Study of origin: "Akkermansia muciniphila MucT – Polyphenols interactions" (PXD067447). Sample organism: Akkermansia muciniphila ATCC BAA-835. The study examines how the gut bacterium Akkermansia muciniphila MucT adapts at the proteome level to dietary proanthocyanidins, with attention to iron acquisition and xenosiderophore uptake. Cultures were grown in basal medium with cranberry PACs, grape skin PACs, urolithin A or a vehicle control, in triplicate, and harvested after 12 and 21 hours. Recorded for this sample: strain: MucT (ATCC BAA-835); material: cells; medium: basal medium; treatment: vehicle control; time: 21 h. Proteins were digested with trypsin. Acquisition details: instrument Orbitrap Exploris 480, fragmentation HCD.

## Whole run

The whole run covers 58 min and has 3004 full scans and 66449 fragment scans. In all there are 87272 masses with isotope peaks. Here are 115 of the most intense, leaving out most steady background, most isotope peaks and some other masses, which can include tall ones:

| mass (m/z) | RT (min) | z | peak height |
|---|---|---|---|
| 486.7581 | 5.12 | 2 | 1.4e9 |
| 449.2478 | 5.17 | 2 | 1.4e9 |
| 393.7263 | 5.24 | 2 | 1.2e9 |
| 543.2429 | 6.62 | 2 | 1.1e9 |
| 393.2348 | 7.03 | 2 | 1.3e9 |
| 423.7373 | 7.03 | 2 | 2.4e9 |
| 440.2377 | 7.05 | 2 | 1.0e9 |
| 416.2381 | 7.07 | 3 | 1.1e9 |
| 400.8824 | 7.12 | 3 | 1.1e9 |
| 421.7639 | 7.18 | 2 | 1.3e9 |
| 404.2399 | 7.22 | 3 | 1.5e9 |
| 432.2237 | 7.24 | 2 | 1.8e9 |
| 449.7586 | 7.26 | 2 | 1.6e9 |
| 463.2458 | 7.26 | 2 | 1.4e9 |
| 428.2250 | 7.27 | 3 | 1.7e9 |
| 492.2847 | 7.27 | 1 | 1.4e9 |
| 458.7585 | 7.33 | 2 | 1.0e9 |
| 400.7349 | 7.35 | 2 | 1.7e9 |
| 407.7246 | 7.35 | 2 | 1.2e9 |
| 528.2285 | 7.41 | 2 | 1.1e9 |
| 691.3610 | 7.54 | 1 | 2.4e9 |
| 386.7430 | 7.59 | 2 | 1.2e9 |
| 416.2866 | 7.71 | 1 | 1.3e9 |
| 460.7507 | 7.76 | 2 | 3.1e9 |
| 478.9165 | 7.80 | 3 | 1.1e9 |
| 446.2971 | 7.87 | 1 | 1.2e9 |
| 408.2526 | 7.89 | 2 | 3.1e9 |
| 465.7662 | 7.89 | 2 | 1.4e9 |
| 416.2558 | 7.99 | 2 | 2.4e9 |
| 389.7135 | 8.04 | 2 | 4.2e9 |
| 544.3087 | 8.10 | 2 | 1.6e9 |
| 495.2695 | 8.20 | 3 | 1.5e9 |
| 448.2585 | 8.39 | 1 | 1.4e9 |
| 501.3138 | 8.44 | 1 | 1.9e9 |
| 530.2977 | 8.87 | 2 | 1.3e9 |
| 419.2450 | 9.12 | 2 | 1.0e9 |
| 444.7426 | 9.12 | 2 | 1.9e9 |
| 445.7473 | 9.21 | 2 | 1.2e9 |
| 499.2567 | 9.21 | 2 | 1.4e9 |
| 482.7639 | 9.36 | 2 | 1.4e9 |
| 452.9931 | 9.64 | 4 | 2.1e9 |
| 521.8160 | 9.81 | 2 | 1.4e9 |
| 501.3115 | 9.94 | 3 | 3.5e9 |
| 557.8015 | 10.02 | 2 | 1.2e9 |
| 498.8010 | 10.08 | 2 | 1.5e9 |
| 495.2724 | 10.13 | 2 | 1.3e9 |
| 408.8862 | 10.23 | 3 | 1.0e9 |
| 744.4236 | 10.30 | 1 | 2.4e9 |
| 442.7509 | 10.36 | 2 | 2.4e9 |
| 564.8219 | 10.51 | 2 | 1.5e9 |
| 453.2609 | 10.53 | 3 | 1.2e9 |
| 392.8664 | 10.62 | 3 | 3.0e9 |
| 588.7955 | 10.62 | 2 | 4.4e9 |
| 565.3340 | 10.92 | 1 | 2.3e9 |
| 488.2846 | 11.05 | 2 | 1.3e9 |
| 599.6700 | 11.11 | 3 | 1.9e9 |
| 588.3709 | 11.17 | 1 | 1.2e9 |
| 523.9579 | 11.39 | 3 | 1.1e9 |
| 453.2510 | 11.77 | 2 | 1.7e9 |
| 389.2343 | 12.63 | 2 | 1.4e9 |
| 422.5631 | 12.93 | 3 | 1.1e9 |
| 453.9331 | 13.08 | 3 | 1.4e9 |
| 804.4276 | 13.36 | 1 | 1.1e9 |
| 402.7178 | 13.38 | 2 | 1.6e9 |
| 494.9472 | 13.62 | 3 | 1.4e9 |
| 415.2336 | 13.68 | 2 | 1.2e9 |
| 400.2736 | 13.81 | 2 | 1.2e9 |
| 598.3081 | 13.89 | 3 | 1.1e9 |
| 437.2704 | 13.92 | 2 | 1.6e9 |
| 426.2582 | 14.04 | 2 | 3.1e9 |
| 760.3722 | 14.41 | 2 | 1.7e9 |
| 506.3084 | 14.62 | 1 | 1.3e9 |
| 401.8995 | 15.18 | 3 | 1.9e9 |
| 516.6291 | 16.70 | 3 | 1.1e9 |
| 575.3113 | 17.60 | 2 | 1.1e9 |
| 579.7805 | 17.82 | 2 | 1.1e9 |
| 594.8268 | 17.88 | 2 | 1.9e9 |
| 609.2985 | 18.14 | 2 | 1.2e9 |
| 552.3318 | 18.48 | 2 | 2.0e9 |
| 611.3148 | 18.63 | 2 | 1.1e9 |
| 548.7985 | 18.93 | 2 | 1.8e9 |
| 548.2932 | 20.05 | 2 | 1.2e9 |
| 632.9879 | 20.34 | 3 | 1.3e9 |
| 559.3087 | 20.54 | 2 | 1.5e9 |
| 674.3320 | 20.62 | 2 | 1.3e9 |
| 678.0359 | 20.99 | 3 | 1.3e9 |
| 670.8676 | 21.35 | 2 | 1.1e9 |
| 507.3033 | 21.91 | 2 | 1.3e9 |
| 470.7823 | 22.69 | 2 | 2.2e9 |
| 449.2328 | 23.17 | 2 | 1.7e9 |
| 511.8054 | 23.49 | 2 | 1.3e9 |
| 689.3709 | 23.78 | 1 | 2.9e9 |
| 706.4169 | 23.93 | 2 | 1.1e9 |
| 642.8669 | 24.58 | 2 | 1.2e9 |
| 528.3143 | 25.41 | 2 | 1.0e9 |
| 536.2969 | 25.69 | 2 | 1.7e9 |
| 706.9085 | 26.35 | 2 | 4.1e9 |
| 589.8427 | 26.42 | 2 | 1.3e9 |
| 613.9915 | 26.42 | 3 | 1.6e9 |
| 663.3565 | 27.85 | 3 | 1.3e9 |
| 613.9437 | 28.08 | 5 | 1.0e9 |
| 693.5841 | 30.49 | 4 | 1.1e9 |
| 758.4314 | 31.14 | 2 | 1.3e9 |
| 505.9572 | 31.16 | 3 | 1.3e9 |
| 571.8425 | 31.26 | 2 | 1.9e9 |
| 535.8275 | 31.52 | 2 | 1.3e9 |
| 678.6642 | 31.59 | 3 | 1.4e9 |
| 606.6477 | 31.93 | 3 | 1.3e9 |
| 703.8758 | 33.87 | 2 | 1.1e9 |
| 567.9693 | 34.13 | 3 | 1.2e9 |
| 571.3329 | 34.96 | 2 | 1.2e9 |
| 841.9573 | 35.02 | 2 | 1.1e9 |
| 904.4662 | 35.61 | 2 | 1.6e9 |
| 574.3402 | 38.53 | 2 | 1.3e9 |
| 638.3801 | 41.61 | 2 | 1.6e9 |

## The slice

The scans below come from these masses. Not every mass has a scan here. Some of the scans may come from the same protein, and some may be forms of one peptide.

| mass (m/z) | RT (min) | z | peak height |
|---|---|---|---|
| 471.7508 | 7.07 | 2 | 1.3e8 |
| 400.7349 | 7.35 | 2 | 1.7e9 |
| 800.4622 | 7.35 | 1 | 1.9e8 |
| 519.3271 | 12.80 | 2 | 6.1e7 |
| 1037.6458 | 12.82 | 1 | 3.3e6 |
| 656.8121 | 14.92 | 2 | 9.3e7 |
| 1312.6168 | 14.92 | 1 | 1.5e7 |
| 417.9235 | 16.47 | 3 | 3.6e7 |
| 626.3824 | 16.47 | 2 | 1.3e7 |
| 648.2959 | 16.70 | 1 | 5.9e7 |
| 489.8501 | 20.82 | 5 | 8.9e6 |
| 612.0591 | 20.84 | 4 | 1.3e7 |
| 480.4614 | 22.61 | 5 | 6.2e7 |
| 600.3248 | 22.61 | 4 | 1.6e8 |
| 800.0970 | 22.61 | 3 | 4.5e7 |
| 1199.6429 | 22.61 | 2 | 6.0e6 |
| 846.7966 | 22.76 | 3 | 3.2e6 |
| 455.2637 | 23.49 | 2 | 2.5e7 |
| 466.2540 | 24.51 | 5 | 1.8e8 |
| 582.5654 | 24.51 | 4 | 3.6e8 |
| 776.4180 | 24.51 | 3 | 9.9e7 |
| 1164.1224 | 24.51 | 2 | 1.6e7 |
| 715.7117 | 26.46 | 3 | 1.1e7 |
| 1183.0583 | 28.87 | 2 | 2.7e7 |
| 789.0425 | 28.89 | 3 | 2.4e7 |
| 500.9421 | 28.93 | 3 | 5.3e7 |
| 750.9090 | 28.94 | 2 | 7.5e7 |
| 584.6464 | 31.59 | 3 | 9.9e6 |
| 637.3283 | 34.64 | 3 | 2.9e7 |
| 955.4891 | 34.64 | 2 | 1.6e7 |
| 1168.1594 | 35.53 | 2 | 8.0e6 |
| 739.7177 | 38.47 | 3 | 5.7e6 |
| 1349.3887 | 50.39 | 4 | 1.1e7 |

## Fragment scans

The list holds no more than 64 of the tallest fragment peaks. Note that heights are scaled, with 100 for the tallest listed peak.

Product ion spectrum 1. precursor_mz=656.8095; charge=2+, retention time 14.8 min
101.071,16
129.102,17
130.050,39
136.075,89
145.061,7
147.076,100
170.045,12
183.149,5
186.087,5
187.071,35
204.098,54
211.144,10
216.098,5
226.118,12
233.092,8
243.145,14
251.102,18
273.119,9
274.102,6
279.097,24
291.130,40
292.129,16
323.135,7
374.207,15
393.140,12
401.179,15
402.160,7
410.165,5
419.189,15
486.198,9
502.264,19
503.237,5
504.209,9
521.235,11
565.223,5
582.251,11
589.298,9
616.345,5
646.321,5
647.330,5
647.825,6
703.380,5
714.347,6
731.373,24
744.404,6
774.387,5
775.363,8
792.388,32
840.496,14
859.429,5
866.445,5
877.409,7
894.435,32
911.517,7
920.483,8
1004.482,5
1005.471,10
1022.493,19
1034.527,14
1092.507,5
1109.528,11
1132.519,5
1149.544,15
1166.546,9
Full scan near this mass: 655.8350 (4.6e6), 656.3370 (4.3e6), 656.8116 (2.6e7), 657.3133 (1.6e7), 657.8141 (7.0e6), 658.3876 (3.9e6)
Labelled peaks: 101.071 immonium Q, 130.050 y_1-17, 136.075 immonium Y, 145.061 int. SG, 147.076 y_1, 183.149 int. PL-28, 186.087 y_2-18, 187.071 y_2-17, 204.098 y_2, 211.144 int. PL, 216.098 int. QS, 243.145 int. NK, 251.102 a_2, 273.119 y_3-18, 274.102 y_3-17, 279.097 b_2, 291.130 y_3, 292.129 int. YQ, 374.207 int. PLY, 393.140 b_3, 401.179 y_4-18, 402.160 y_4-17, 419.189 y_4, 502.264 int. PLYQ, 503.237 b_8-17^2, 504.209 b_4-17, 521.235 b_4, 565.223 y_5-17, 582.251 y_5, 589.298 int. PLYQS, 646.321 int. PLYQSG, 703.380 a_6, 714.347 b_6-17, 731.373 b_6, 775.363 y_7-17, 792.388 y_7, 866.445 a_7, 877.409 b_7-17, 894.435 b_7, 920.483 y_8, 1004.482 b_8-18, 1005.471 b_8-17, 1022.493 b_8, 1034.527 y_9, 1092.507 b_9-17, 1109.528 b_9, 1132.519 y_10-17, 1149.544 y_10, 1166.546 b_10
Hits: {"YDNKPLYQSGQ": "90%"}

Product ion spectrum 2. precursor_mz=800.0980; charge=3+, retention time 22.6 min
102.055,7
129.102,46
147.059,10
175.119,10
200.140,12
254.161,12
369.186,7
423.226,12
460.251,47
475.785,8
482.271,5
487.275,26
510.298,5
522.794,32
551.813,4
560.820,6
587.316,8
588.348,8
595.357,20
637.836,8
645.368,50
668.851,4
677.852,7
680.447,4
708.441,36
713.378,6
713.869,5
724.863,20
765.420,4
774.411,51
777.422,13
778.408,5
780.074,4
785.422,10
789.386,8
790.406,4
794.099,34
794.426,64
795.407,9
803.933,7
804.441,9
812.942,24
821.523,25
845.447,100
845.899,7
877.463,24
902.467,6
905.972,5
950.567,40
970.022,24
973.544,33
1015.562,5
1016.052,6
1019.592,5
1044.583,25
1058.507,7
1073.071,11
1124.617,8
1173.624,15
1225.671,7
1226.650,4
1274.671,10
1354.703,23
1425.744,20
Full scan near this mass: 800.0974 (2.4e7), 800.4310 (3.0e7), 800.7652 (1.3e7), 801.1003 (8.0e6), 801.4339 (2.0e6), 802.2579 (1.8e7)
Labelled peaks: 102.055 immonium E, 175.119 y_1, 200.140 int. AK, 254.161 b_2, 369.186 b_3, 423.226 y_8^2, 460.251 y_4, 475.785 b_8^2, 482.271 b_4, 487.275 y_9^2, 522.794 y_10^2, 587.316 y_11^2, 588.348 y_5, 595.357 b_5, 637.836 y_12^2, 645.368 y_6, 668.851 b_11-18^2, 677.852 b_11^2, 680.447 a_6, 708.441 b_6, 713.378 b_12^2, 724.863 y_13^2, 774.411 y_7, 777.422 b_13^2, 789.386 y_14^2, 794.099 precursor-18^3, 794.426 precursor-17^3, 803.933 b_14-18^2, 804.441 b_14-18^2 13C, 812.942 b_14^2, 821.523 b_7, 845.447 y_8, 877.463 b_15^2, 902.467 y_16^2, 905.972 b_16^2, 950.567 b_8, 970.022 b_17^2, 973.544 y_9, 1015.562 y_18^2, 1044.583 y_10, 1073.071 y_19^2, 1124.617 b_9, 1173.624 y_11, 1225.671 b_10, 1274.671 y_12, 1354.703 b_11, 1425.744 b_12
Hits: {"PRDIIILEC[+71.0371]TEAKAEGKPTSR": "90%"}

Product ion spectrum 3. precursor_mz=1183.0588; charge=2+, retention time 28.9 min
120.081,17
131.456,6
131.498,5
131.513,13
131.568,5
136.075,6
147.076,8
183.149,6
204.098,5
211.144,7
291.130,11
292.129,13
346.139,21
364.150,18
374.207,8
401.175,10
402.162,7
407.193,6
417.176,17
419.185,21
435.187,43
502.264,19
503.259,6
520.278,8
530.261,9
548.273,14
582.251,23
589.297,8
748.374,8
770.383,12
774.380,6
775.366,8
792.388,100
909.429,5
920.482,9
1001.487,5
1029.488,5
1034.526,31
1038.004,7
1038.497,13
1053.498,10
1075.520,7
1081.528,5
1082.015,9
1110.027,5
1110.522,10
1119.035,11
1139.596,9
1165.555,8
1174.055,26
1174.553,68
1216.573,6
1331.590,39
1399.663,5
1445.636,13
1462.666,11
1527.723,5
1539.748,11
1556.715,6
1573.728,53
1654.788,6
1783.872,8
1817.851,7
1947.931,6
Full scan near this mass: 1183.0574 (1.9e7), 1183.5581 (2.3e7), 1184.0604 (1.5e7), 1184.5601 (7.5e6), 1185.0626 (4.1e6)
Compared with scan 1, the neutral mass is about 1052.50 Da heavier. The peaks in common include scan 1's y_1, y_2, y_3, y_4, y_5, y_7, y_8 and y_9. Moved by the same mass: scan 1's b_2 to 1331.590 (b_11 here), b_3 to 1445.636 (b_12 here), b_4 to 1573.728 (b_13 here), b_6 to 1783.872 (b_15 here).
Labelled peaks: 120.081 immonium F, 136.075 immonium Y, 147.076 y_1, 183.149 int. PL-28, 204.098 y_2, 211.144 int. PL, 291.130 y_3, 292.129 int. YQ, 346.139 b_3-18, 364.150 b_3, 374.207 int. PLY, 401.175 y_4-18, 402.162 y_4-17, 407.193 a_4, 417.176 b_4-18, 419.185 y_4, 435.187 b_4, 502.264 int. PLYQ, 520.278 a_5, 530.261 b_5-18, 548.273 b_5, 582.251 y_5, 589.297 int. PLYQS, 770.383 y_13^2, 774.380 y_7-18, 775.366 y_7-17, 792.388 y_7, 909.429 y_15^2, 920.482 y_8, 1001.487 y_17^2, 1029.488 b_17-17^2, 1034.526 y_9, 1038.004 b_17^2, 1038.497 b_17^2 13C, 1053.498 b_9, 1110.027 b_19^2, 1110.522 b_19^2 13C, 1174.055 precursor-18^2, 1174.553 precursor-17^2, 1216.573 b_10, 1331.590 b_11, 1445.636 b_12, 1539.748 y_13, 1556.715 b_13-17, 1573.728 b_13, 1654.788 y_14, 1783.872 b_15, 1817.851 y_15
Hits: {"ESFAIYDARYDNKPLYQSGQ": "99%"}

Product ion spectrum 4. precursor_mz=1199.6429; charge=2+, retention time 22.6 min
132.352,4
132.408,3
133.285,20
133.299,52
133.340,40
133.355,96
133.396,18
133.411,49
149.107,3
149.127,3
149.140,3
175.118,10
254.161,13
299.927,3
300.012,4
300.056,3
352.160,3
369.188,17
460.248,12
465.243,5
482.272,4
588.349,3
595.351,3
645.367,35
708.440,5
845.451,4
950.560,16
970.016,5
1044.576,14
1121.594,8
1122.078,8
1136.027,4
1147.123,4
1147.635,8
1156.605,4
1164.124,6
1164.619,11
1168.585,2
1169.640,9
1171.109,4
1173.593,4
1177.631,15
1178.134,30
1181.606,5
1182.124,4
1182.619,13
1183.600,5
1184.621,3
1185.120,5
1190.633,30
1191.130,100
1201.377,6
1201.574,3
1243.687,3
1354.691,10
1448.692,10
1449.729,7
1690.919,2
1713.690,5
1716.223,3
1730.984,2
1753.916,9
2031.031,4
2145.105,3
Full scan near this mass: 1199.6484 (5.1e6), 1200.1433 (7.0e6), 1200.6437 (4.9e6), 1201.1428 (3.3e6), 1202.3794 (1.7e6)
The same neutral mass as scan 2, at another charge and at about the same time. Shared peaks include that scan's b_11, b_17^2, y_1, y_4, y_5, y_6, y_8 and y_10.
Labelled peaks: 175.118 y_1, 254.161 b_2, 352.160 b_3-17, 369.188 b_3, 460.248 y_4, 465.243 b_4-17, 482.272 b_4, 588.349 y_5, 595.351 b_5, 645.367 y_6, 708.440 b_6, 845.451 y_8, 950.560 b_8, 970.016 b_17^2, 1044.576 y_10, 1156.605 y_11-17, 1190.633 precursor-18^2, 1191.130 precursor-17^2, 1354.691 b_11, 1448.692 y_13, 1753.916 b_15, 2145.105 y_19
Hits: {"PRDIIILEC[+71.0371]TEAKAEGKPTSR": "70%"}

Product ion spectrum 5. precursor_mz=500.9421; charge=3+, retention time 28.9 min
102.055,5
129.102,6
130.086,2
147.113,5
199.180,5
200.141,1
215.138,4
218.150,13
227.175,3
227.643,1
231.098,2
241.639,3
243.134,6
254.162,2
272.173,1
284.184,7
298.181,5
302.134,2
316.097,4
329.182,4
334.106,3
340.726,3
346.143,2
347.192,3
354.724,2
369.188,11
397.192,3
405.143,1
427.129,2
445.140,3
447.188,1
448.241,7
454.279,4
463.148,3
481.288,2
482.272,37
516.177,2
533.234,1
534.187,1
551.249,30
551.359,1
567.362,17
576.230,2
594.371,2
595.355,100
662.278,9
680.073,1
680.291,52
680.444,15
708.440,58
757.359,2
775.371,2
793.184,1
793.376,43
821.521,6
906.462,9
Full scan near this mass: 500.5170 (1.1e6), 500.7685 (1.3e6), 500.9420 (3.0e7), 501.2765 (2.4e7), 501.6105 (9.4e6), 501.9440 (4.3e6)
Compared with scan 2, this peptide measures about 897.47 Da lighter. The peaks in common include scan 2's b_2, b_3, b_4, b_5, b_6 and b_7. Shifted by that mass: scan 2's y_10 to 147.113 (y_1 here).
Labelled peaks: 102.055 immonium E, 129.102 y_1-18, 130.086 y_1-17, 147.113 y_1, 199.180 int. II-28, 200.141 y_2-18, 215.138 int. LE-28, 218.150 y_2, 227.175 int. II, 231.098 int. TE, 241.639 b_4^2, 243.134 int. LE, 254.162 b_2, 298.181 b_5^2, 302.134 int. TEA, 316.097 int. ECT-18, 329.182 y_3-18, 334.106 int. ECT, 346.143 int. LEC, 347.192 y_3, 354.724 b_6^2, 369.188 b_3, 397.192 y_7^2, 405.143 int. CTEA, 447.188 int. LECT, 448.241 y_4, 454.279 a_4, 463.148 int. ECTE, 482.272 b_4, 533.234 y_5-18, 551.249 y_5, 567.362 a_5, 595.355 b_5, 662.278 y_6-18, 680.291 y_6, 680.444 a_6, 708.440 b_6, 775.371 y_7-18, 793.376 y_7, 821.521 b_7, 906.462 y_8
Hits: {"PRDIIILECTEAK": "99%"}

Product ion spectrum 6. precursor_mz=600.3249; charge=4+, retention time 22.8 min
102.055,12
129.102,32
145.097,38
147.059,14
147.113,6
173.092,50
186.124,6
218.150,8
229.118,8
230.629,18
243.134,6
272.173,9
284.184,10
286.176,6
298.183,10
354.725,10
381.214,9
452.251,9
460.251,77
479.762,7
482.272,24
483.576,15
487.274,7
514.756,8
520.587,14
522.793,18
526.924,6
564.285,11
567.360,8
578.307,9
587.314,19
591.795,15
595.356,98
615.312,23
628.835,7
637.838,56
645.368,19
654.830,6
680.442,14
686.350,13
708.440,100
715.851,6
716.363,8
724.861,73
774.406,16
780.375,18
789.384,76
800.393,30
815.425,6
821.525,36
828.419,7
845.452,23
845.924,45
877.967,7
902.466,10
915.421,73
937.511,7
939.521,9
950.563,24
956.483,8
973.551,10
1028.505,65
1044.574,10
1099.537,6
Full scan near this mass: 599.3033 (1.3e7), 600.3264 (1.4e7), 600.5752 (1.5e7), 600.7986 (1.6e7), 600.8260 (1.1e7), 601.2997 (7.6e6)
The same neutral mass as scan 2, in a different charge state and at about the same time. Shared peaks include scan 2's y_9^2, y_10, y_10^2, y_11^2, y_12^2, y_13^2, y_14^2 and y_16^2.
Labelled peaks: 102.055 immonium E, 186.124 int. GK, 229.118 int. DI, 230.629 y_4^2, 243.134 int. LE, 298.183 b_5^2, 354.725 b_6^2, 460.251 y_4, 482.272 b_4, 483.576 y_13^3, 487.274 y_9^2, 522.793 y_10^2, 564.285 y_15^3, 567.360 a_5, 578.307 y_11-18^2, 587.314 y_11^2, 595.356 b_5, 628.835 y_12-18^2, 637.838 y_12^2, 645.368 y_6, 680.442 a_6, 708.440 b_6, 715.851 y_13-18^2, 724.861 y_13^2, 774.406 y_7, 780.375 y_14-18^2, 789.384 y_14^2, 821.525 b_7, 828.419 y_8-17, 845.452 y_8, 845.924 y_15^2, 902.466 y_16^2, 950.563 b_8, 973.551 y_9, 1044.574 y_10
Hits: {"PRDIIILEC[+71.0371]TEAKAEGKPTSR": "90%"}

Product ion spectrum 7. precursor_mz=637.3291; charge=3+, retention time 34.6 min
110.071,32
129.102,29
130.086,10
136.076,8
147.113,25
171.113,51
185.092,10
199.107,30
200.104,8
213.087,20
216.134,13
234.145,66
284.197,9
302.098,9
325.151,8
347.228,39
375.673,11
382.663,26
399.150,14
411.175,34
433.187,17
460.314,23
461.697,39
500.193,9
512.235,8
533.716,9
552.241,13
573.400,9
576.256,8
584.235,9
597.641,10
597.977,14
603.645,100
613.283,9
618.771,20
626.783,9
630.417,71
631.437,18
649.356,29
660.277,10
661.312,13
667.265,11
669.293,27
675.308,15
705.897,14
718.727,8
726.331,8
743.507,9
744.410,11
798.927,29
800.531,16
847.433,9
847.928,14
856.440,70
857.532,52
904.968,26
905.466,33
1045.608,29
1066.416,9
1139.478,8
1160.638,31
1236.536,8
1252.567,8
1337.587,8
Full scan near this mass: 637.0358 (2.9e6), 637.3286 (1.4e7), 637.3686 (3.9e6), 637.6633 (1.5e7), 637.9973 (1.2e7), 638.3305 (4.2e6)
Labelled peaks: 110.071 immonium H, 129.102 y_1-18, 130.086 y_1-17, 147.113 y_1, 171.113 a_2, 185.092 int. PD-28, 199.107 b_2, 213.087 int. PD, 216.134 y_2-18, 234.145 y_2, 284.197 int. IGL, 302.098 int. DGE, 347.228 y_3, 375.673 b_7^2, 399.150 int. PDGE, 433.187 b_8^2, 460.314 y_4, 461.697 b_9^2, 500.193 b_5, 512.235 int. PDGEI, 573.400 y_5, 584.235 b_12^2, 603.645 y_18^3, 613.283 b_6, 630.417 y_6, 649.356 y_13^2, 660.277 b_14-18^2, 669.293 b_14^2, 705.897 y_14^2, 743.507 y_7, 798.927 y_16^2, 800.531 y_8, 847.433 y_17-18^2, 847.928 y_17-17^2, 856.440 y_17^2, 857.532 y_9, 904.968 y_18^2, 905.466 y_18^2 13C, 1045.608 y_11, 1160.638 y_12, 1337.587 b_14
Hits: {"TPDGEIHDGMGGIGLILSK": "99%"}

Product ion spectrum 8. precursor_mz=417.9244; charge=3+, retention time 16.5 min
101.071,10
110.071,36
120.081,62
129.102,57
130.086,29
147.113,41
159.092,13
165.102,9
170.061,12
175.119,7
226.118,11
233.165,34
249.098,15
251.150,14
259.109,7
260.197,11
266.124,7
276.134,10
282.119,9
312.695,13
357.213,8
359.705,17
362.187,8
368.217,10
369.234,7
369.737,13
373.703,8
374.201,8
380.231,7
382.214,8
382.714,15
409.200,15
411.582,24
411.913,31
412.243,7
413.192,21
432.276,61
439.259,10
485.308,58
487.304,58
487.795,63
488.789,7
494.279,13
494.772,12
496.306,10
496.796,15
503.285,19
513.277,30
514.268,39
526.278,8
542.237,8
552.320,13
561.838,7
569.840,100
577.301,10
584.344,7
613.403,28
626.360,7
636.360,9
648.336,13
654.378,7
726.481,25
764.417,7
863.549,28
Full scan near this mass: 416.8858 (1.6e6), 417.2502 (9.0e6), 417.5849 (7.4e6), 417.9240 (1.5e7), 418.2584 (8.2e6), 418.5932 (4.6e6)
Labelled peaks: 101.071 immonium Q, 110.071 immonium H, 120.081 immonium F, 129.102 y_1-18, 130.086 y_1-17, 147.113 y_1, 226.118 int. PQ, 233.165 a_2, 251.150 int. HL, 260.197 y_2, 266.124 int. QH, 276.134 int. FQ, 380.231 y_9^3, 413.192 int. FQH, 432.276 y_7^2, 485.308 y_4, 487.795 y_8-17^2, 496.306 y_8^2, 526.278 b_4, 569.840 y_9^2, 613.403 y_5, 726.481 y_6, 863.549 y_7
Hits: {"LFQHLKPQLK": "99%"}

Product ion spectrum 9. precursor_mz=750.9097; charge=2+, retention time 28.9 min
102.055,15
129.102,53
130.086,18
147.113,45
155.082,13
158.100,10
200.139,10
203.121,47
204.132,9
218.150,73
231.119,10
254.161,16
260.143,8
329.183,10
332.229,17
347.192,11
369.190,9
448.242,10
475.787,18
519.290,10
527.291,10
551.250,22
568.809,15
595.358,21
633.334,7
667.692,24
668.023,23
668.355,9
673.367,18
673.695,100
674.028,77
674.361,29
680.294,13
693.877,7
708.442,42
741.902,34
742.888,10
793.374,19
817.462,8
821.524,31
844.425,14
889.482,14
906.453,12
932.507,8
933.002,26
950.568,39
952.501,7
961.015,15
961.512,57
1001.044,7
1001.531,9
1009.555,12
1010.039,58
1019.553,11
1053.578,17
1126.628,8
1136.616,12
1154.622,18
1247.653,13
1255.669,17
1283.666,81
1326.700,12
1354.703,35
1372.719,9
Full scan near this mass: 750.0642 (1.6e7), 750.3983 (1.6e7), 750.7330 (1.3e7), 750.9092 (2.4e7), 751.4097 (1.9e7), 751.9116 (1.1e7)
The same neutral mass as scan 5, at another charge and at about the same time. Shared peaks include that scan's y_1, y_2, y_3, y_4, y_5, y_6, y_7 and y_8.
Labelled peaks: 102.055 immonium E, 129.102 y_1-18, 130.086 y_1-17, 147.113 y_1, 200.139 y_2-18, 218.150 y_2, 254.161 b_2, 329.183 y_3-18, 347.192 y_3, 369.190 b_3, 448.242 y_4, 475.787 b_8^2, 527.291 b_9^2, 551.250 y_5, 568.809 b_10-18^2, 595.358 b_5, 633.334 b_11-18^2, 680.294 y_6, 693.877 y_12-17^2, 708.442 b_6, 741.902 precursor-18^2, 793.374 y_7, 821.524 b_7, 906.453 y_8, 950.568 b_8, 1001.531 y_9-18, 1019.553 y_9, 1053.578 b_9, 1126.628 a_10, 1136.616 b_10-18, 1154.622 b_10, 1247.653 y_11, 1255.669 a_11, 1283.666 b_11, 1326.700 a_12, 1354.703 b_12
Hits: {"PRDIIILECTEAK": "99%"}

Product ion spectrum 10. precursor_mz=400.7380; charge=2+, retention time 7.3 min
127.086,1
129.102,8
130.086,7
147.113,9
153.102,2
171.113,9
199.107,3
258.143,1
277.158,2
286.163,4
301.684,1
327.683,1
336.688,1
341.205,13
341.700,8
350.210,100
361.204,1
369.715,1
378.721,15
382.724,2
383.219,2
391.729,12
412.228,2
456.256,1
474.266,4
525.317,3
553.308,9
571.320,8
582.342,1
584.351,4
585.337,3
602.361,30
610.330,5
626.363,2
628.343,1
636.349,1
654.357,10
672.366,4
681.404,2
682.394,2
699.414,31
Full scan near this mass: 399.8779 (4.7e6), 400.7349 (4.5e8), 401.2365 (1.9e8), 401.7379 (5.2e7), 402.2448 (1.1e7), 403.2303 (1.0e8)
Labelled peaks: 129.102 y_1-18, 130.086 y_1-17, 147.113 y_1, 171.113 a_2, 199.107 b_2, 258.143 y_2-18, 301.684 y_5^2, 327.683 b_6^2, 341.205 y_6-18^2, 341.700 y_6-17^2, 350.210 y_6^2, 391.729 precursor-18^2, 412.228 b_4, 456.256 int. GRLE, 525.317 b_5, 553.308 int. PGRLE, 584.351 y_5-18, 585.337 y_5-17, 602.361 y_5, 626.363 a_6, 636.349 b_6-18, 654.357 b_6, 681.404 y_6-18, 682.394 y_6-17, 699.414 y_6
Hits: {"TPGRLEK": "90%"}

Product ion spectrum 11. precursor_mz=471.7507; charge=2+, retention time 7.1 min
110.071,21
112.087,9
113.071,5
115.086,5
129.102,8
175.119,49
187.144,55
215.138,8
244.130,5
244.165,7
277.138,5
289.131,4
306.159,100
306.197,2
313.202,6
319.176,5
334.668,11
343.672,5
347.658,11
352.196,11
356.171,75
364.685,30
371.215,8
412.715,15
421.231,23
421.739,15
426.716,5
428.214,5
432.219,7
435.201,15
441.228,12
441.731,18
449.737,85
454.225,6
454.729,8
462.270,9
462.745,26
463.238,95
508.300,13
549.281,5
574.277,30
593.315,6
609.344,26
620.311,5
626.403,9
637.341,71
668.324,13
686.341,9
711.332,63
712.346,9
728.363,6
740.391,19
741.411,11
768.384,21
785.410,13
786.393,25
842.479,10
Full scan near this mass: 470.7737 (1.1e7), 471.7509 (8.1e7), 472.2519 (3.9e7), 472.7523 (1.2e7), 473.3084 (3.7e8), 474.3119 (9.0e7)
Labelled peaks: 110.071 immonium H, 112.087 immonium R-17, 175.119 y_1, 187.144 a_2, 215.138 b_2, 289.131 y_2-17, 306.159 y_2, 319.176 b_5^2, 352.196 b_3, 356.171 y_5-17^2, 364.685 y_5^2, 412.715 y_6-17^2, 421.231 y_6^2, 435.201 y_3, 462.745 precursor-18^2, 463.238 precursor-17^2, 508.300 b_4, 574.277 y_4-17, 609.344 a_5, 620.311 b_5-17, 637.341 b_5, 711.332 y_5-17, 728.363 y_5, 740.391 a_6, 768.384 b_6
Hits: {"TLHREMR": "99%"}

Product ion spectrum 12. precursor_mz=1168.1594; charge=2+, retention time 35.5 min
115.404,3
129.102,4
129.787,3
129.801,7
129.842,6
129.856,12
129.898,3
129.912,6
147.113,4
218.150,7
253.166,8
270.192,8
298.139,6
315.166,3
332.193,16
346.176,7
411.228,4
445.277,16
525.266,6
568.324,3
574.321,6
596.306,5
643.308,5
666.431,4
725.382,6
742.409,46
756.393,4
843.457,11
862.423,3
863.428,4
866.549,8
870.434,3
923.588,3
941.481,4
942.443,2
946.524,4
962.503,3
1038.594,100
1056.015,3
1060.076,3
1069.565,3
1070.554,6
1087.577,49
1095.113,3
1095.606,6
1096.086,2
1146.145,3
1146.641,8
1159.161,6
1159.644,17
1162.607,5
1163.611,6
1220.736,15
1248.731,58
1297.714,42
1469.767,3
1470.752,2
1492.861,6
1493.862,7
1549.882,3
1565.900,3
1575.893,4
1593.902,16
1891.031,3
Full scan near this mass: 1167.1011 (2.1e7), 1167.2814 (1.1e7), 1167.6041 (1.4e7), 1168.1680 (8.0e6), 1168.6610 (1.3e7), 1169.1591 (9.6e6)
Labelled peaks: 129.102 y_1-18, 147.113 y_1, 218.150 y_2, 253.166 b_2-17, 270.192 b_2, 298.139 int. PAE, 315.166 y_3-17, 332.193 y_3, 346.176 int. PFT, 445.277 y_4, 525.266 int. PAELN, 568.324 b_11^2, 574.321 y_5, 596.306 int. PAELNA, 643.308 int. PFTPAE, 666.431 b_6, 725.382 y_7-17, 742.409 y_7, 843.457 y_8, 866.549 b_8, 1038.594 b_10, 1069.565 y_10-18, 1070.554 y_10-17, 1087.577 y_10, 1159.644 precursor-17^2, 1220.736 a_12, 1248.731 b_12, 1297.714 y_12, 1469.767 y_14, 1492.861 b_14, 1493.862 b_14 13C, 1565.900 a_15, 1575.893 b_15-18, 1593.902 b_15, 1891.031 b_18
Hits: {"LRPVTVTVGDPIPFTPAELNAK": "99%"}

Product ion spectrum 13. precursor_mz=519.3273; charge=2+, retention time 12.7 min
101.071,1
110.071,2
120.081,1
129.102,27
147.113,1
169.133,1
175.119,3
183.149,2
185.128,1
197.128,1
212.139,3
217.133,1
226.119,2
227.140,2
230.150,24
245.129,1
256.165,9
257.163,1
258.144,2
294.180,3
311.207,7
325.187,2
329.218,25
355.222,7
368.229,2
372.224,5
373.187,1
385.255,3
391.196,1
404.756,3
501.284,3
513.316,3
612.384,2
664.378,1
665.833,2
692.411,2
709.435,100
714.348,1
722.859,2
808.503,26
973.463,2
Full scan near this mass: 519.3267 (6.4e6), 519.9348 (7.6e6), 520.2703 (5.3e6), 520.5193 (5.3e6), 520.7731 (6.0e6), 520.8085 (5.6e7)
Labelled peaks: 101.071 immonium Q, 169.133 int. VP-28, 175.119 y_1, 197.128 int. VP, 212.139 b_2-18, 226.119 int. QP, 230.150 b_2, 257.163 y_4^2, 311.207 b_3-18, 325.187 int. PVQ, 329.218 b_3, 355.222 y_6^2, 368.229 y_3-17, 385.255 y_3, 404.756 y_7^2, 513.316 y_4, 612.384 y_5, 692.411 y_6-17, 709.435 y_6, 808.503 y_7
Hits: {"TKVPVQPLR": "99%"}

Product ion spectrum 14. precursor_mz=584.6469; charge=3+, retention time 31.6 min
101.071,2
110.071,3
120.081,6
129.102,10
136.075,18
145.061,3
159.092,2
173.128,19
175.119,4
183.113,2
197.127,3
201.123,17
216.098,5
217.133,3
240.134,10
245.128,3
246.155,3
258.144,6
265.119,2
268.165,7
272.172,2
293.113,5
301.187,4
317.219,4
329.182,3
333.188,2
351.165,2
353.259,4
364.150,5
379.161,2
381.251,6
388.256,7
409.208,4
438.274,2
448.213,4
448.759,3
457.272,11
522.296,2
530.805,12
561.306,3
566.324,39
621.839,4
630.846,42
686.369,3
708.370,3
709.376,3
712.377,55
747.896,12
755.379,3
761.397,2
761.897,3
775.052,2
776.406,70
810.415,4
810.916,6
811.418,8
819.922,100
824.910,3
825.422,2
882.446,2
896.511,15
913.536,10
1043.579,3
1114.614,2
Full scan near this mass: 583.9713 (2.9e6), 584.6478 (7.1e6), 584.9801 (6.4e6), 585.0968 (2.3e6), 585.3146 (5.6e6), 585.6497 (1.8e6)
Labelled peaks: 120.081 immonium F, 136.075 immonium Y, 145.061 int. SG, 173.128 a_2, 175.119 y_1, 183.113 b_2-18, 201.123 b_2, 216.098 int. SGA, 217.133 int. FP-28, 240.134 b_3-18, 245.128 int. FP, 258.144 b_3, 265.119 int. YE-28, 268.165 int. PIG, 272.172 y_2, 293.113 int. YE, 301.187 a_4, 329.182 b_4, 364.150 int. AYE, 379.161 int. SGAY, 448.759 y_8-17^2, 457.272 y_8^2, 522.296 y_9-17^2, 530.805 y_9^2, 566.324 y_10^2, 621.839 y_11-18^2, 630.846 y_11^2, 686.369 y_6-17, 712.377 y_12^2, 747.896 y_13^2, 776.406 y_14^2, 810.916 y_15-18^2, 811.418 y_15-18^2 13C, 819.922 y_15^2, 896.511 y_8-17, 913.536 y_8, 1043.579 y_9-17, 1114.614 y_10-17
Hits: {"ISGAYEAFPIGARFPR": "99%"}

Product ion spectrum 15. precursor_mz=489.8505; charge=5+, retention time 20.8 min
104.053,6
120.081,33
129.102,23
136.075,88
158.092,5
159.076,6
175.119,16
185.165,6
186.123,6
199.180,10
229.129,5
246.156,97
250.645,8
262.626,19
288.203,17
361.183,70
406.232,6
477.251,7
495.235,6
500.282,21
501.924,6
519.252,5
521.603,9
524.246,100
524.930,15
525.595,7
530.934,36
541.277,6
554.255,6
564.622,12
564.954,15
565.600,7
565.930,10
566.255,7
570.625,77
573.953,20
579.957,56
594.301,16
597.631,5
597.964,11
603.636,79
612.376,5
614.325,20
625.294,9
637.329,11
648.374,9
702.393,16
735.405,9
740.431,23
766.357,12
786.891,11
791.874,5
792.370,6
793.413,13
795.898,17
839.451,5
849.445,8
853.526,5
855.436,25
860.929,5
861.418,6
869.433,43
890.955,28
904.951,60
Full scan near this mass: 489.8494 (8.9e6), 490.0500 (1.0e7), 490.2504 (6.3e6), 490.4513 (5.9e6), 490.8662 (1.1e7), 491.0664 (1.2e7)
Labelled peaks: 120.081 immonium F, 136.075 immonium Y, 158.092 y_1-17, 175.119 y_1, 199.180 a_2, 229.129 y_2-17, 246.156 y_2, 262.626 y_4^2, 361.183 y_3, 477.251 b_8^2, 501.924 b_12^3, 524.246 y_4, 530.934 b_13^3, 541.277 b_9^2, 579.957 b_14^3, 603.636 b_15^3, 637.329 y_5, 702.393 b_6, 786.891 b_13-18^2, 795.898 b_13^2, 839.451 b_7, 855.436 y_7, 869.433 b_14^2, 904.951 b_15^2
Hits: {"LIFRGDHNQHRESFAIYDAR": "99%"}

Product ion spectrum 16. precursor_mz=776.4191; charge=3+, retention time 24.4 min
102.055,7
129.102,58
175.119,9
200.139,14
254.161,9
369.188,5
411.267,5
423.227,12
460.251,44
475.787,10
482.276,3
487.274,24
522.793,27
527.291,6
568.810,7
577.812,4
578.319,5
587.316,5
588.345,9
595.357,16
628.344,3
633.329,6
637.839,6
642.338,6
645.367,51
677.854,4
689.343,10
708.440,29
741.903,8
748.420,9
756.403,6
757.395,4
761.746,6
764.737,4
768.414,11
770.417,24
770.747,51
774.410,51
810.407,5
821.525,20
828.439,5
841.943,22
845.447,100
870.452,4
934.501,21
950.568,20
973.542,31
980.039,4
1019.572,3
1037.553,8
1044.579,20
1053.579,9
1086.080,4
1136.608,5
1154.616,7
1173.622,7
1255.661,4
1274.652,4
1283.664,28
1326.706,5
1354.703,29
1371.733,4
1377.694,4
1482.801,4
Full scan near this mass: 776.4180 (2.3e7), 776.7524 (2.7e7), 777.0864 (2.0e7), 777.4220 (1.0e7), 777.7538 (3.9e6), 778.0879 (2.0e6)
Relative to scan 6, the neutral mass is about 71.04 Da lighter. The peaks in common include that scan's y_7, y_8, y_9, y_9^2, y_10, y_10^2, y_11^2 and y_12^2. Moved by the same mass, divided by the ion's charge: that scan's y_13^2 to 689.343, y_15^2 to 810.407.
Labelled peaks: 102.055 immonium E, 175.119 y_1, 200.139 int. AK, 254.161 b_2, 369.188 b_3, 411.267 b_7^2, 423.227 y_8^2, 460.251 y_4, 475.787 b_8^2, 482.276 b_4, 487.274 y_9^2, 522.793 y_10^2, 527.291 b_9^2, 568.810 b_10-18^2, 577.812 b_10^2, 578.319 b_10^2 13C, 587.316 y_11^2, 588.345 y_5, 595.357 b_5, 628.344 y_6-17, 633.329 b_11-18^2, 637.839 y_12^2, 642.338 b_11^2, 645.367 y_6, 677.854 b_12^2, 689.343 y_13^2, 708.440 b_6, 741.903 b_13^2, 756.403 y_7-18, 768.414 b_14-18^2, 770.417 precursor-18^3, 770.747 precursor-17^3, 774.410 y_7, 810.407 y_15^2, 821.525 b_7, 841.943 b_15^2, 845.447 y_8, 870.452 b_16^2, 934.501 b_17^2, 950.568 b_8, 973.542 y_9, 980.039 y_18^2, 1037.553 y_19^2, 1044.579 y_10, 1053.579 b_9, 1136.608 b_10-18, 1154.616 b_10, 1173.622 y_11, 1283.664 b_11, 1326.706 a_12, 1354.703 b_12, 1482.801 b_13
Hits: {"PRDIIILECTEAKAEGKPTSR": "99%"}

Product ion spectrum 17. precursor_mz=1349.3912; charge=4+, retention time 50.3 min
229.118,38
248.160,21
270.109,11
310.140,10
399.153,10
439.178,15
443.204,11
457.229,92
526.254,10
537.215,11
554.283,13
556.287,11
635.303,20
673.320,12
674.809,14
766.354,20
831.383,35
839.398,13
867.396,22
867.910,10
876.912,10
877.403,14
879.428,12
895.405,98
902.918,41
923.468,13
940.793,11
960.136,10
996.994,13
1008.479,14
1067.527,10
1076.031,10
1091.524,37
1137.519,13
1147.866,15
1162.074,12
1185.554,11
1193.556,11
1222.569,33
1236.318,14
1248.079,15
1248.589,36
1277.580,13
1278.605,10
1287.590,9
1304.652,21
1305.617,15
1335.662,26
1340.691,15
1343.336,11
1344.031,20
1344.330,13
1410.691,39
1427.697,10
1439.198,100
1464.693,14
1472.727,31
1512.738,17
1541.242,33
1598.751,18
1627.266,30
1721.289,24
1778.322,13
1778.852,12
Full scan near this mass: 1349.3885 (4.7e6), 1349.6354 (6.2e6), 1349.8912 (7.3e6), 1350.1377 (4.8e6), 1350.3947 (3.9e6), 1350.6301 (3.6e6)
Labelled peaks: no ion series assigned
Hits: unassigned

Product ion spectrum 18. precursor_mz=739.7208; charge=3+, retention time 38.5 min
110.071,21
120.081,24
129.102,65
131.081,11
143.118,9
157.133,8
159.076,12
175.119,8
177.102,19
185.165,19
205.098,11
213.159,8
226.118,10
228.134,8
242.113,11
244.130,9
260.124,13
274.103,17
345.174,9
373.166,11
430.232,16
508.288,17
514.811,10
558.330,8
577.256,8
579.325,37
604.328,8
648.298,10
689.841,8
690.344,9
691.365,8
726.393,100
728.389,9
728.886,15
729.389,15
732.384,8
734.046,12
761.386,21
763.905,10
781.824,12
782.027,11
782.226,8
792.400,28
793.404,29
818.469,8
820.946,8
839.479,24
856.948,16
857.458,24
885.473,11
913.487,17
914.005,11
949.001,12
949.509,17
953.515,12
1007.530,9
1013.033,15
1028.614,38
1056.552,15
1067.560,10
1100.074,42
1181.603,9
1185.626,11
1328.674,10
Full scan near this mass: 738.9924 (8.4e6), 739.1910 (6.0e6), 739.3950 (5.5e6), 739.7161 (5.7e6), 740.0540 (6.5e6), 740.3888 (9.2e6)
Labelled peaks: 120.081 immonium F, 175.119 y_1, 177.102 a_2, 205.098 b_2, 508.288 y_4, 577.256 b_5, 579.325 y_5, 648.298 b_6, 689.841 b_12^2, 690.344 b_12^2 13C, 726.393 y_6, 728.886 y_12^2, 729.389 y_12^2 13C, 734.046 precursor-17^3, 761.386 b_7, 820.946 y_14^2, 839.479 y_7, 885.473 y_15^2, 949.509 y_16^2, 953.515 y_8, 1067.560 y_9, 1181.603 y_10, 1328.674 y_11
Hits: {"GFDKEAIKFNNNIFAFVSR": "99%"}

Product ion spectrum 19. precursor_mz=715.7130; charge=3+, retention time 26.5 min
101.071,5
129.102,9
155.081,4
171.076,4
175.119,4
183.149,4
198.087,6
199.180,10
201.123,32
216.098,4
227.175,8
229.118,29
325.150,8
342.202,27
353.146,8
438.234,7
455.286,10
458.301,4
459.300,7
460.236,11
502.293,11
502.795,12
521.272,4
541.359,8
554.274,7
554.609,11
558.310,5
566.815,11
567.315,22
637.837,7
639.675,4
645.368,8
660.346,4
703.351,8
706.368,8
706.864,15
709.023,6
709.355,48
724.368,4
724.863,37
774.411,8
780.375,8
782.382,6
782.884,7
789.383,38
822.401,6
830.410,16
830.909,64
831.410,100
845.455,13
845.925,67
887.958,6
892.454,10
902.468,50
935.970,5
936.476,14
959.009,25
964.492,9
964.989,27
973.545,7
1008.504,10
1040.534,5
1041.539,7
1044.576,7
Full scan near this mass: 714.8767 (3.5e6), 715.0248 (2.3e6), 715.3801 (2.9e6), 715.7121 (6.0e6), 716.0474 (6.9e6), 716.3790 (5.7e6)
Against scan 6, this peptide measures about 253.15 Da lighter. Shared peaks include scan 6's y_8, y_9, y_10, y_12^2, y_13^2, y_14^2, y_15^2 and y_16^2. Moved by the same mass: scan 6's b_4 to 229.118 (b_2 here), b_5 to 342.202 (b_3 here), b_6 to 455.286 (b_4 here).
Labelled peaks: 175.119 y_1, 201.123 a_2, 229.118 b_2, 342.202 b_3, 455.286 b_4, 637.837 y_12^2, 639.675 y_17^3, 645.368 y_6, 724.863 y_13^2, 774.411 y_7, 780.375 y_14-18^2, 789.383 y_14^2, 845.455 y_8, 845.925 y_15^2, 902.468 y_16^2, 959.009 y_17^2, 973.545 y_9, 1044.576 y_10
Hits: {"DIIILEC[+71.0371]TEAKAEGKPTSR": "90%"}

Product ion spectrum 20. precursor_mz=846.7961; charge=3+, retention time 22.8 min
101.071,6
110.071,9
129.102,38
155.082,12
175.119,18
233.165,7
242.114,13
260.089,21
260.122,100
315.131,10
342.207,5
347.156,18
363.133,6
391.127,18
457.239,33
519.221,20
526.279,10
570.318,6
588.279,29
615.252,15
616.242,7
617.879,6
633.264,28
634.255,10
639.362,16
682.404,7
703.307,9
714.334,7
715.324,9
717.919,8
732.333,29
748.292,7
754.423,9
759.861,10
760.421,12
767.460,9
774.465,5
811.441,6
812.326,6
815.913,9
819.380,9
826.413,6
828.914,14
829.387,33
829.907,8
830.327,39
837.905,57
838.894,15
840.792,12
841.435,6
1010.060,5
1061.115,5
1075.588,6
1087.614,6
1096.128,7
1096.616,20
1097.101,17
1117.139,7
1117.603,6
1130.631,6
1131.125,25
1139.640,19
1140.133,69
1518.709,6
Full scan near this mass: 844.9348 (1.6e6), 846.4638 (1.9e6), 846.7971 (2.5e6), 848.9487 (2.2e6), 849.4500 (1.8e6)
Labelled peaks: 101.071 immonium Q, 110.071 immonium H, 233.165 a_2, 242.114 y_3-18, 260.122 y_3, 347.156 y_4, 526.279 b_4, 617.879 b_10^2, 639.362 b_5, 682.404 b_11^2, 717.919 b_12^2, 767.460 b_6, 774.465 b_13^2, 828.914 y_16-18^2, 840.792 precursor-18^3, 1061.115 b_18^2, 1075.588 y_20^2, 1087.614 b_19-18^2, 1096.616 b_19^2, 1130.631 y_21-18^2, 1131.125 b_20-18^2, 1140.133 b_20^2
Hits: {"LFQHLKPQ[+0.9840]LKEALQKESTASPGS": "80%"}

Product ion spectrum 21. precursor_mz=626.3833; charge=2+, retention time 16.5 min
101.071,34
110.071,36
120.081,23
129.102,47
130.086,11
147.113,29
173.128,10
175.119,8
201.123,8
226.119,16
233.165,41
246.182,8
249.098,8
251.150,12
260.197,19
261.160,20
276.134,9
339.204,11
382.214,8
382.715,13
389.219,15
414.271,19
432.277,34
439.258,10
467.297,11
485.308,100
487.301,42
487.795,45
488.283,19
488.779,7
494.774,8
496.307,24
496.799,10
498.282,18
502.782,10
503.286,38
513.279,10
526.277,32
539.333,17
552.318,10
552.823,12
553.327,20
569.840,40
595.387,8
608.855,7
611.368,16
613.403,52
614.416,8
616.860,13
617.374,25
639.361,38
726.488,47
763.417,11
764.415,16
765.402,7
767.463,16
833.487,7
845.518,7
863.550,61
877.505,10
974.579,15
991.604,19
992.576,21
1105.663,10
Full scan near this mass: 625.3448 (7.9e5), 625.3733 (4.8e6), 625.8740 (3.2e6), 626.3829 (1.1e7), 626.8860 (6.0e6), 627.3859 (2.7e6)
The same neutral mass as scan 8, in a different charge state and at about the same time. The peaks in common include that scan's y_2, y_4, y_5, y_6, y_7, y_7^2, y_8^2 and y_9^2.
Labelled peaks: 101.071 immonium Q, 110.071 immonium H, 120.081 immonium F, 129.102 y_1-18, 130.086 y_1-17, 147.113 y_1, 226.119 int. PQ, 233.165 a_2, 251.150 int. HL, 260.197 y_2, 261.160 b_2, 276.134 int. FQ, 339.204 int. PQL, 389.219 b_3, 432.277 y_7^2, 467.297 y_4-18, 485.308 y_4, 487.795 y_8-17^2, 496.307 y_8^2, 498.282 a_4, 526.277 b_4, 553.327 b_9^2, 569.840 y_9^2, 611.368 a_5, 613.403 y_5, 617.374 precursor-18^2, 639.361 b_5, 726.488 y_6, 767.463 b_6, 863.550 y_7, 974.579 y_8-17, 991.604 y_8, 992.576 b_8
Hits: {"LFQHLKPQLK": "99%"}

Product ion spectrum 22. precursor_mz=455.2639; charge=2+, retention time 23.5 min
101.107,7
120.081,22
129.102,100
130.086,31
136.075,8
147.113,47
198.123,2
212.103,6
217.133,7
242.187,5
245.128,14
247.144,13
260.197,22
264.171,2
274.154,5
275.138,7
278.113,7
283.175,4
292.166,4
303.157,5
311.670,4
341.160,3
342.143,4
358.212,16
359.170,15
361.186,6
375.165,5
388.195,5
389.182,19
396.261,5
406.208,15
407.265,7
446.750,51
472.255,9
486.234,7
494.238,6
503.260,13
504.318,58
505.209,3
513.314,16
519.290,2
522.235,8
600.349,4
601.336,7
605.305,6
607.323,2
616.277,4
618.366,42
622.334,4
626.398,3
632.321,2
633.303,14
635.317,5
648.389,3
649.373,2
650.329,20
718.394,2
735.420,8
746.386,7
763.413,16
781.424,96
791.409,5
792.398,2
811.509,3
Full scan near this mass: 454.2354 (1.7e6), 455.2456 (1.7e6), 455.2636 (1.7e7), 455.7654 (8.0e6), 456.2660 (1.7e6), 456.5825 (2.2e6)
Labelled peaks: 101.107 a_1, 120.081 immonium F, 129.102 y_1-18, 130.086 y_1-17, 136.075 immonium Y, 147.113 y_1, 212.103 int. NP, 217.133 int. PF-28, 242.187 y_2-18, 245.128 int. PF, 260.197 y_2, 264.171 a_2, 274.154 b_2-18, 275.138 b_2-17, 278.113 int. YN, 292.166 b_2, 358.212 int. PFL, 359.170 int. NPF, 375.165 int. YNP, 388.195 b_3-18, 389.182 b_3-17, 406.208 b_3, 407.265 y_3, 446.750 precursor-17^2, 472.255 int. NPFL, 486.234 b_4-17, 503.260 b_4, 504.318 y_4, 522.235 int. YNPF, 601.336 y_5-17, 618.366 y_5, 622.334 a_5, 632.321 b_5-18, 633.303 b_5-17, 650.329 b_5, 735.420 a_6, 746.386 b_6-17, 763.413 b_6, 781.424 y_6
Hits: {"KYNPFLK": "99%"}

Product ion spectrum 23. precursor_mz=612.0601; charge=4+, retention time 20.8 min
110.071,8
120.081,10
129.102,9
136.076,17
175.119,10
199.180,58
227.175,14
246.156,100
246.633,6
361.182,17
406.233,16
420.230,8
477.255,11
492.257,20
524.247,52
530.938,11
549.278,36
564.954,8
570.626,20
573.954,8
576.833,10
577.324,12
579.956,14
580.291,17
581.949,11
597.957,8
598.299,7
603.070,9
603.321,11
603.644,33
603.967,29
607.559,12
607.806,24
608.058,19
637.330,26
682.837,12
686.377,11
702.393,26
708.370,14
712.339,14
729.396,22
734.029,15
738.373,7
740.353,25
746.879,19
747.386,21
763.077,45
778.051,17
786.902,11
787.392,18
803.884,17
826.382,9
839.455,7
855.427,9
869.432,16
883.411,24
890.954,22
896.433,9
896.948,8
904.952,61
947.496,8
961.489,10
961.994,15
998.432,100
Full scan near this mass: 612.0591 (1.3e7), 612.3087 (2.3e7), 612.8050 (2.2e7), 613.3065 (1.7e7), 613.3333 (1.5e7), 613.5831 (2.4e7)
Same neutral mass as scan 15, in a different charge state and at about the same time. The peaks in common include scan 15's b_15^2, b_15^3, y_1, y_2, y_3, y_4, y_5 and y_7.
Labelled peaks: 110.071 immonium H, 120.081 immonium F, 136.076 immonium Y, 175.119 y_1, 199.180 a_2, 227.175 b_2, 246.156 y_2, 361.182 y_3, 420.230 b_7^2, 477.255 b_8^2, 524.247 y_4, 530.938 b_13^3, 579.956 b_14^3, 580.291 b_14^3 13C, 581.949 y_14^3, 603.644 b_15^3, 607.559 precursor-18^4, 607.806 precursor-17^4, 608.058 precursor-17^4 13C, 637.330 y_5, 682.837 y_11^2, 702.393 b_6, 708.370 y_6, 734.029 b_18^3, 740.353 y_18^3, 746.879 y_12^2, 747.386 y_12^2 13C, 778.051 y_19^3, 786.902 b_13-18^2, 787.392 b_13-17^2, 803.884 y_13^2, 839.455 b_7, 855.427 y_7, 869.432 b_14^2, 896.433 b_15-17^2, 904.952 b_15^2, 961.489 b_16^2, 961.994 b_16^2 13C
Hits: {"LIFRGDHNQHRESFAIYDAR": "99%"}
Probably mixed in: LIDGNYPNYR [z=2] - 549.278 y_4, 712.339 y_5, 826.382 y_6, 883.411 y_7, 998.432 y_8

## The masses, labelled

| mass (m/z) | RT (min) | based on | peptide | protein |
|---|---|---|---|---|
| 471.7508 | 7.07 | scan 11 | TLHREMR | rpmG |
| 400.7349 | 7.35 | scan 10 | TPGRLEK | rpmG |
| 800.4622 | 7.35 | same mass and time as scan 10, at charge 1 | TPGRLEK | rpmG |
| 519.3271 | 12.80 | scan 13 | TKVPVQPLR | Phospholipid/glycerol acyltransferase (B2UPF5) |
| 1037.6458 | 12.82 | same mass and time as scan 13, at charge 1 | TKVPVQPLR | Phospholipid/glycerol acyltransferase (B2UPF5) |
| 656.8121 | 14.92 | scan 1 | YDNKPLYQSGQ | Ribonuclease G (A0A2N8I1Y1) |
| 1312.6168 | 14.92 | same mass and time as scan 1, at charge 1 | YDNKPLYQSGQ | Ribonuclease G (A0A2N8I1Y1) |
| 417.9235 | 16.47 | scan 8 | LFQHLKPQLK | Acyltransferase 3 (B2UPM9) |
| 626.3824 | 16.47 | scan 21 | LFQHLKPQLK | Acyltransferase 3 (B2UPM9) |
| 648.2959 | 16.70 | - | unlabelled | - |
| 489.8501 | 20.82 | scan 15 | LIFRGDHNQHRESFAIYDAR | Ribonuclease G (A0A2N8I1Y1) |
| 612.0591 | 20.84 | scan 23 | LIFRGDHNQHRESFAIYDAR | Ribonuclease G (A0A2N8I1Y1) |
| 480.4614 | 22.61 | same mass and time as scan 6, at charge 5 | PRDIIILEC[+71.0371]TEAKAEGKPTSR | rpmG |
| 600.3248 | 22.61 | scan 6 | PRDIIILEC[+71.0371]TEAKAEGKPTSR | rpmG |
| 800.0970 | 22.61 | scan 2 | PRDIIILEC[+71.0371]TEAKAEGKPTSR | rpmG |
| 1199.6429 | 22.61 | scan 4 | PRDIIILEC[+71.0371]TEAKAEGKPTSR (uncertain) | rpmG, if the peptide is right |
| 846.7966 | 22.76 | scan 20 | LFQHLKPQ[+0.9840]LKEALQKESTASPGS (uncertain) | Acyltransferase 3 (B2UPM9), if the peptide is right |
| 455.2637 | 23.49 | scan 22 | KYNPFLK | rpmG |
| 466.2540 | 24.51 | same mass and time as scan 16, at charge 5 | PRDIIILECTEAKAEGKPTSR | rpmG |
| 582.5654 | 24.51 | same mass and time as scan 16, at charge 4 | PRDIIILECTEAKAEGKPTSR | rpmG |
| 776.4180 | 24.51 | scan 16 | PRDIIILECTEAKAEGKPTSR | rpmG |
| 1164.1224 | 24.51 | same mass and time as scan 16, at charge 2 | PRDIIILECTEAKAEGKPTSR | rpmG |
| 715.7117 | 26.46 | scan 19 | DIIILEC[+71.0371]TEAKAEGKPTSR | rpmG |
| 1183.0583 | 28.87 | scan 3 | ESFAIYDARYDNKPLYQSGQ | Ribonuclease G (A0A2N8I1Y1) |
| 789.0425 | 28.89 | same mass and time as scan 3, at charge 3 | ESFAIYDARYDNKPLYQSGQ | Ribonuclease G (A0A2N8I1Y1) |
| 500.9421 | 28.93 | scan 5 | PRDIIILECTEAK | rpmG |
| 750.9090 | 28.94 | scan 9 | PRDIIILECTEAK | rpmG |
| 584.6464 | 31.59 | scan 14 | ISGAYEAFPIGARFPR | Phospholipid/glycerol acyltransferase (B2UPF5) |
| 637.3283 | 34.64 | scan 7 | TPDGEIHDGMGGIGLILSK | Phospholipid/glycerol acyltransferase (B2UPF5) |
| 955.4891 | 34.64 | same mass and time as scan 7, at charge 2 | TPDGEIHDGMGGIGLILSK | Phospholipid/glycerol acyltransferase (B2UPF5) |
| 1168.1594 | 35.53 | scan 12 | LRPVTVTVGDPIPFTPAELNAK | Phospholipid/glycerol acyltransferase (B2UPF5) |
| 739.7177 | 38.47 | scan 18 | GFDKEAIKFNNNIFAFVSR | Acyltransferase 3 (B2UPM9) |
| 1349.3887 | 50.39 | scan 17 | unlabelled | - |

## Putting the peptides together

- Scans 1, 3, 15 and 23: 3 peptides of Ribonuclease G (CXT95_07450, A0A2N8I1Y1). These scans cover residues 501-531 of its 531 residues.
- Scans 2, 5, 6, 9, 10, 11, 16, 19 and 22: 6 peptides of Large ribosomal subunit protein bL33 (rpmG, B2ULP6). These scans cover residues 2-22, 34-40, 42-48 and 51-57 of its 57 residues. Scan 4 may belong here too.
- Scans 7, 12, 13 and 14: 4 peptides of Phospholipid/glycerol acyltransferase (Amuc_0595, B2UPF5). These scans cover residues 116-181 of its 203 residues.
- Scans 8, 18 and 21: 2 peptides of Acyltransferase 3 (Amuc_2098, B2UPM9). These scans cover residues 398-416 and 660-669 of its 682 residues. Scan 20 may belong here too.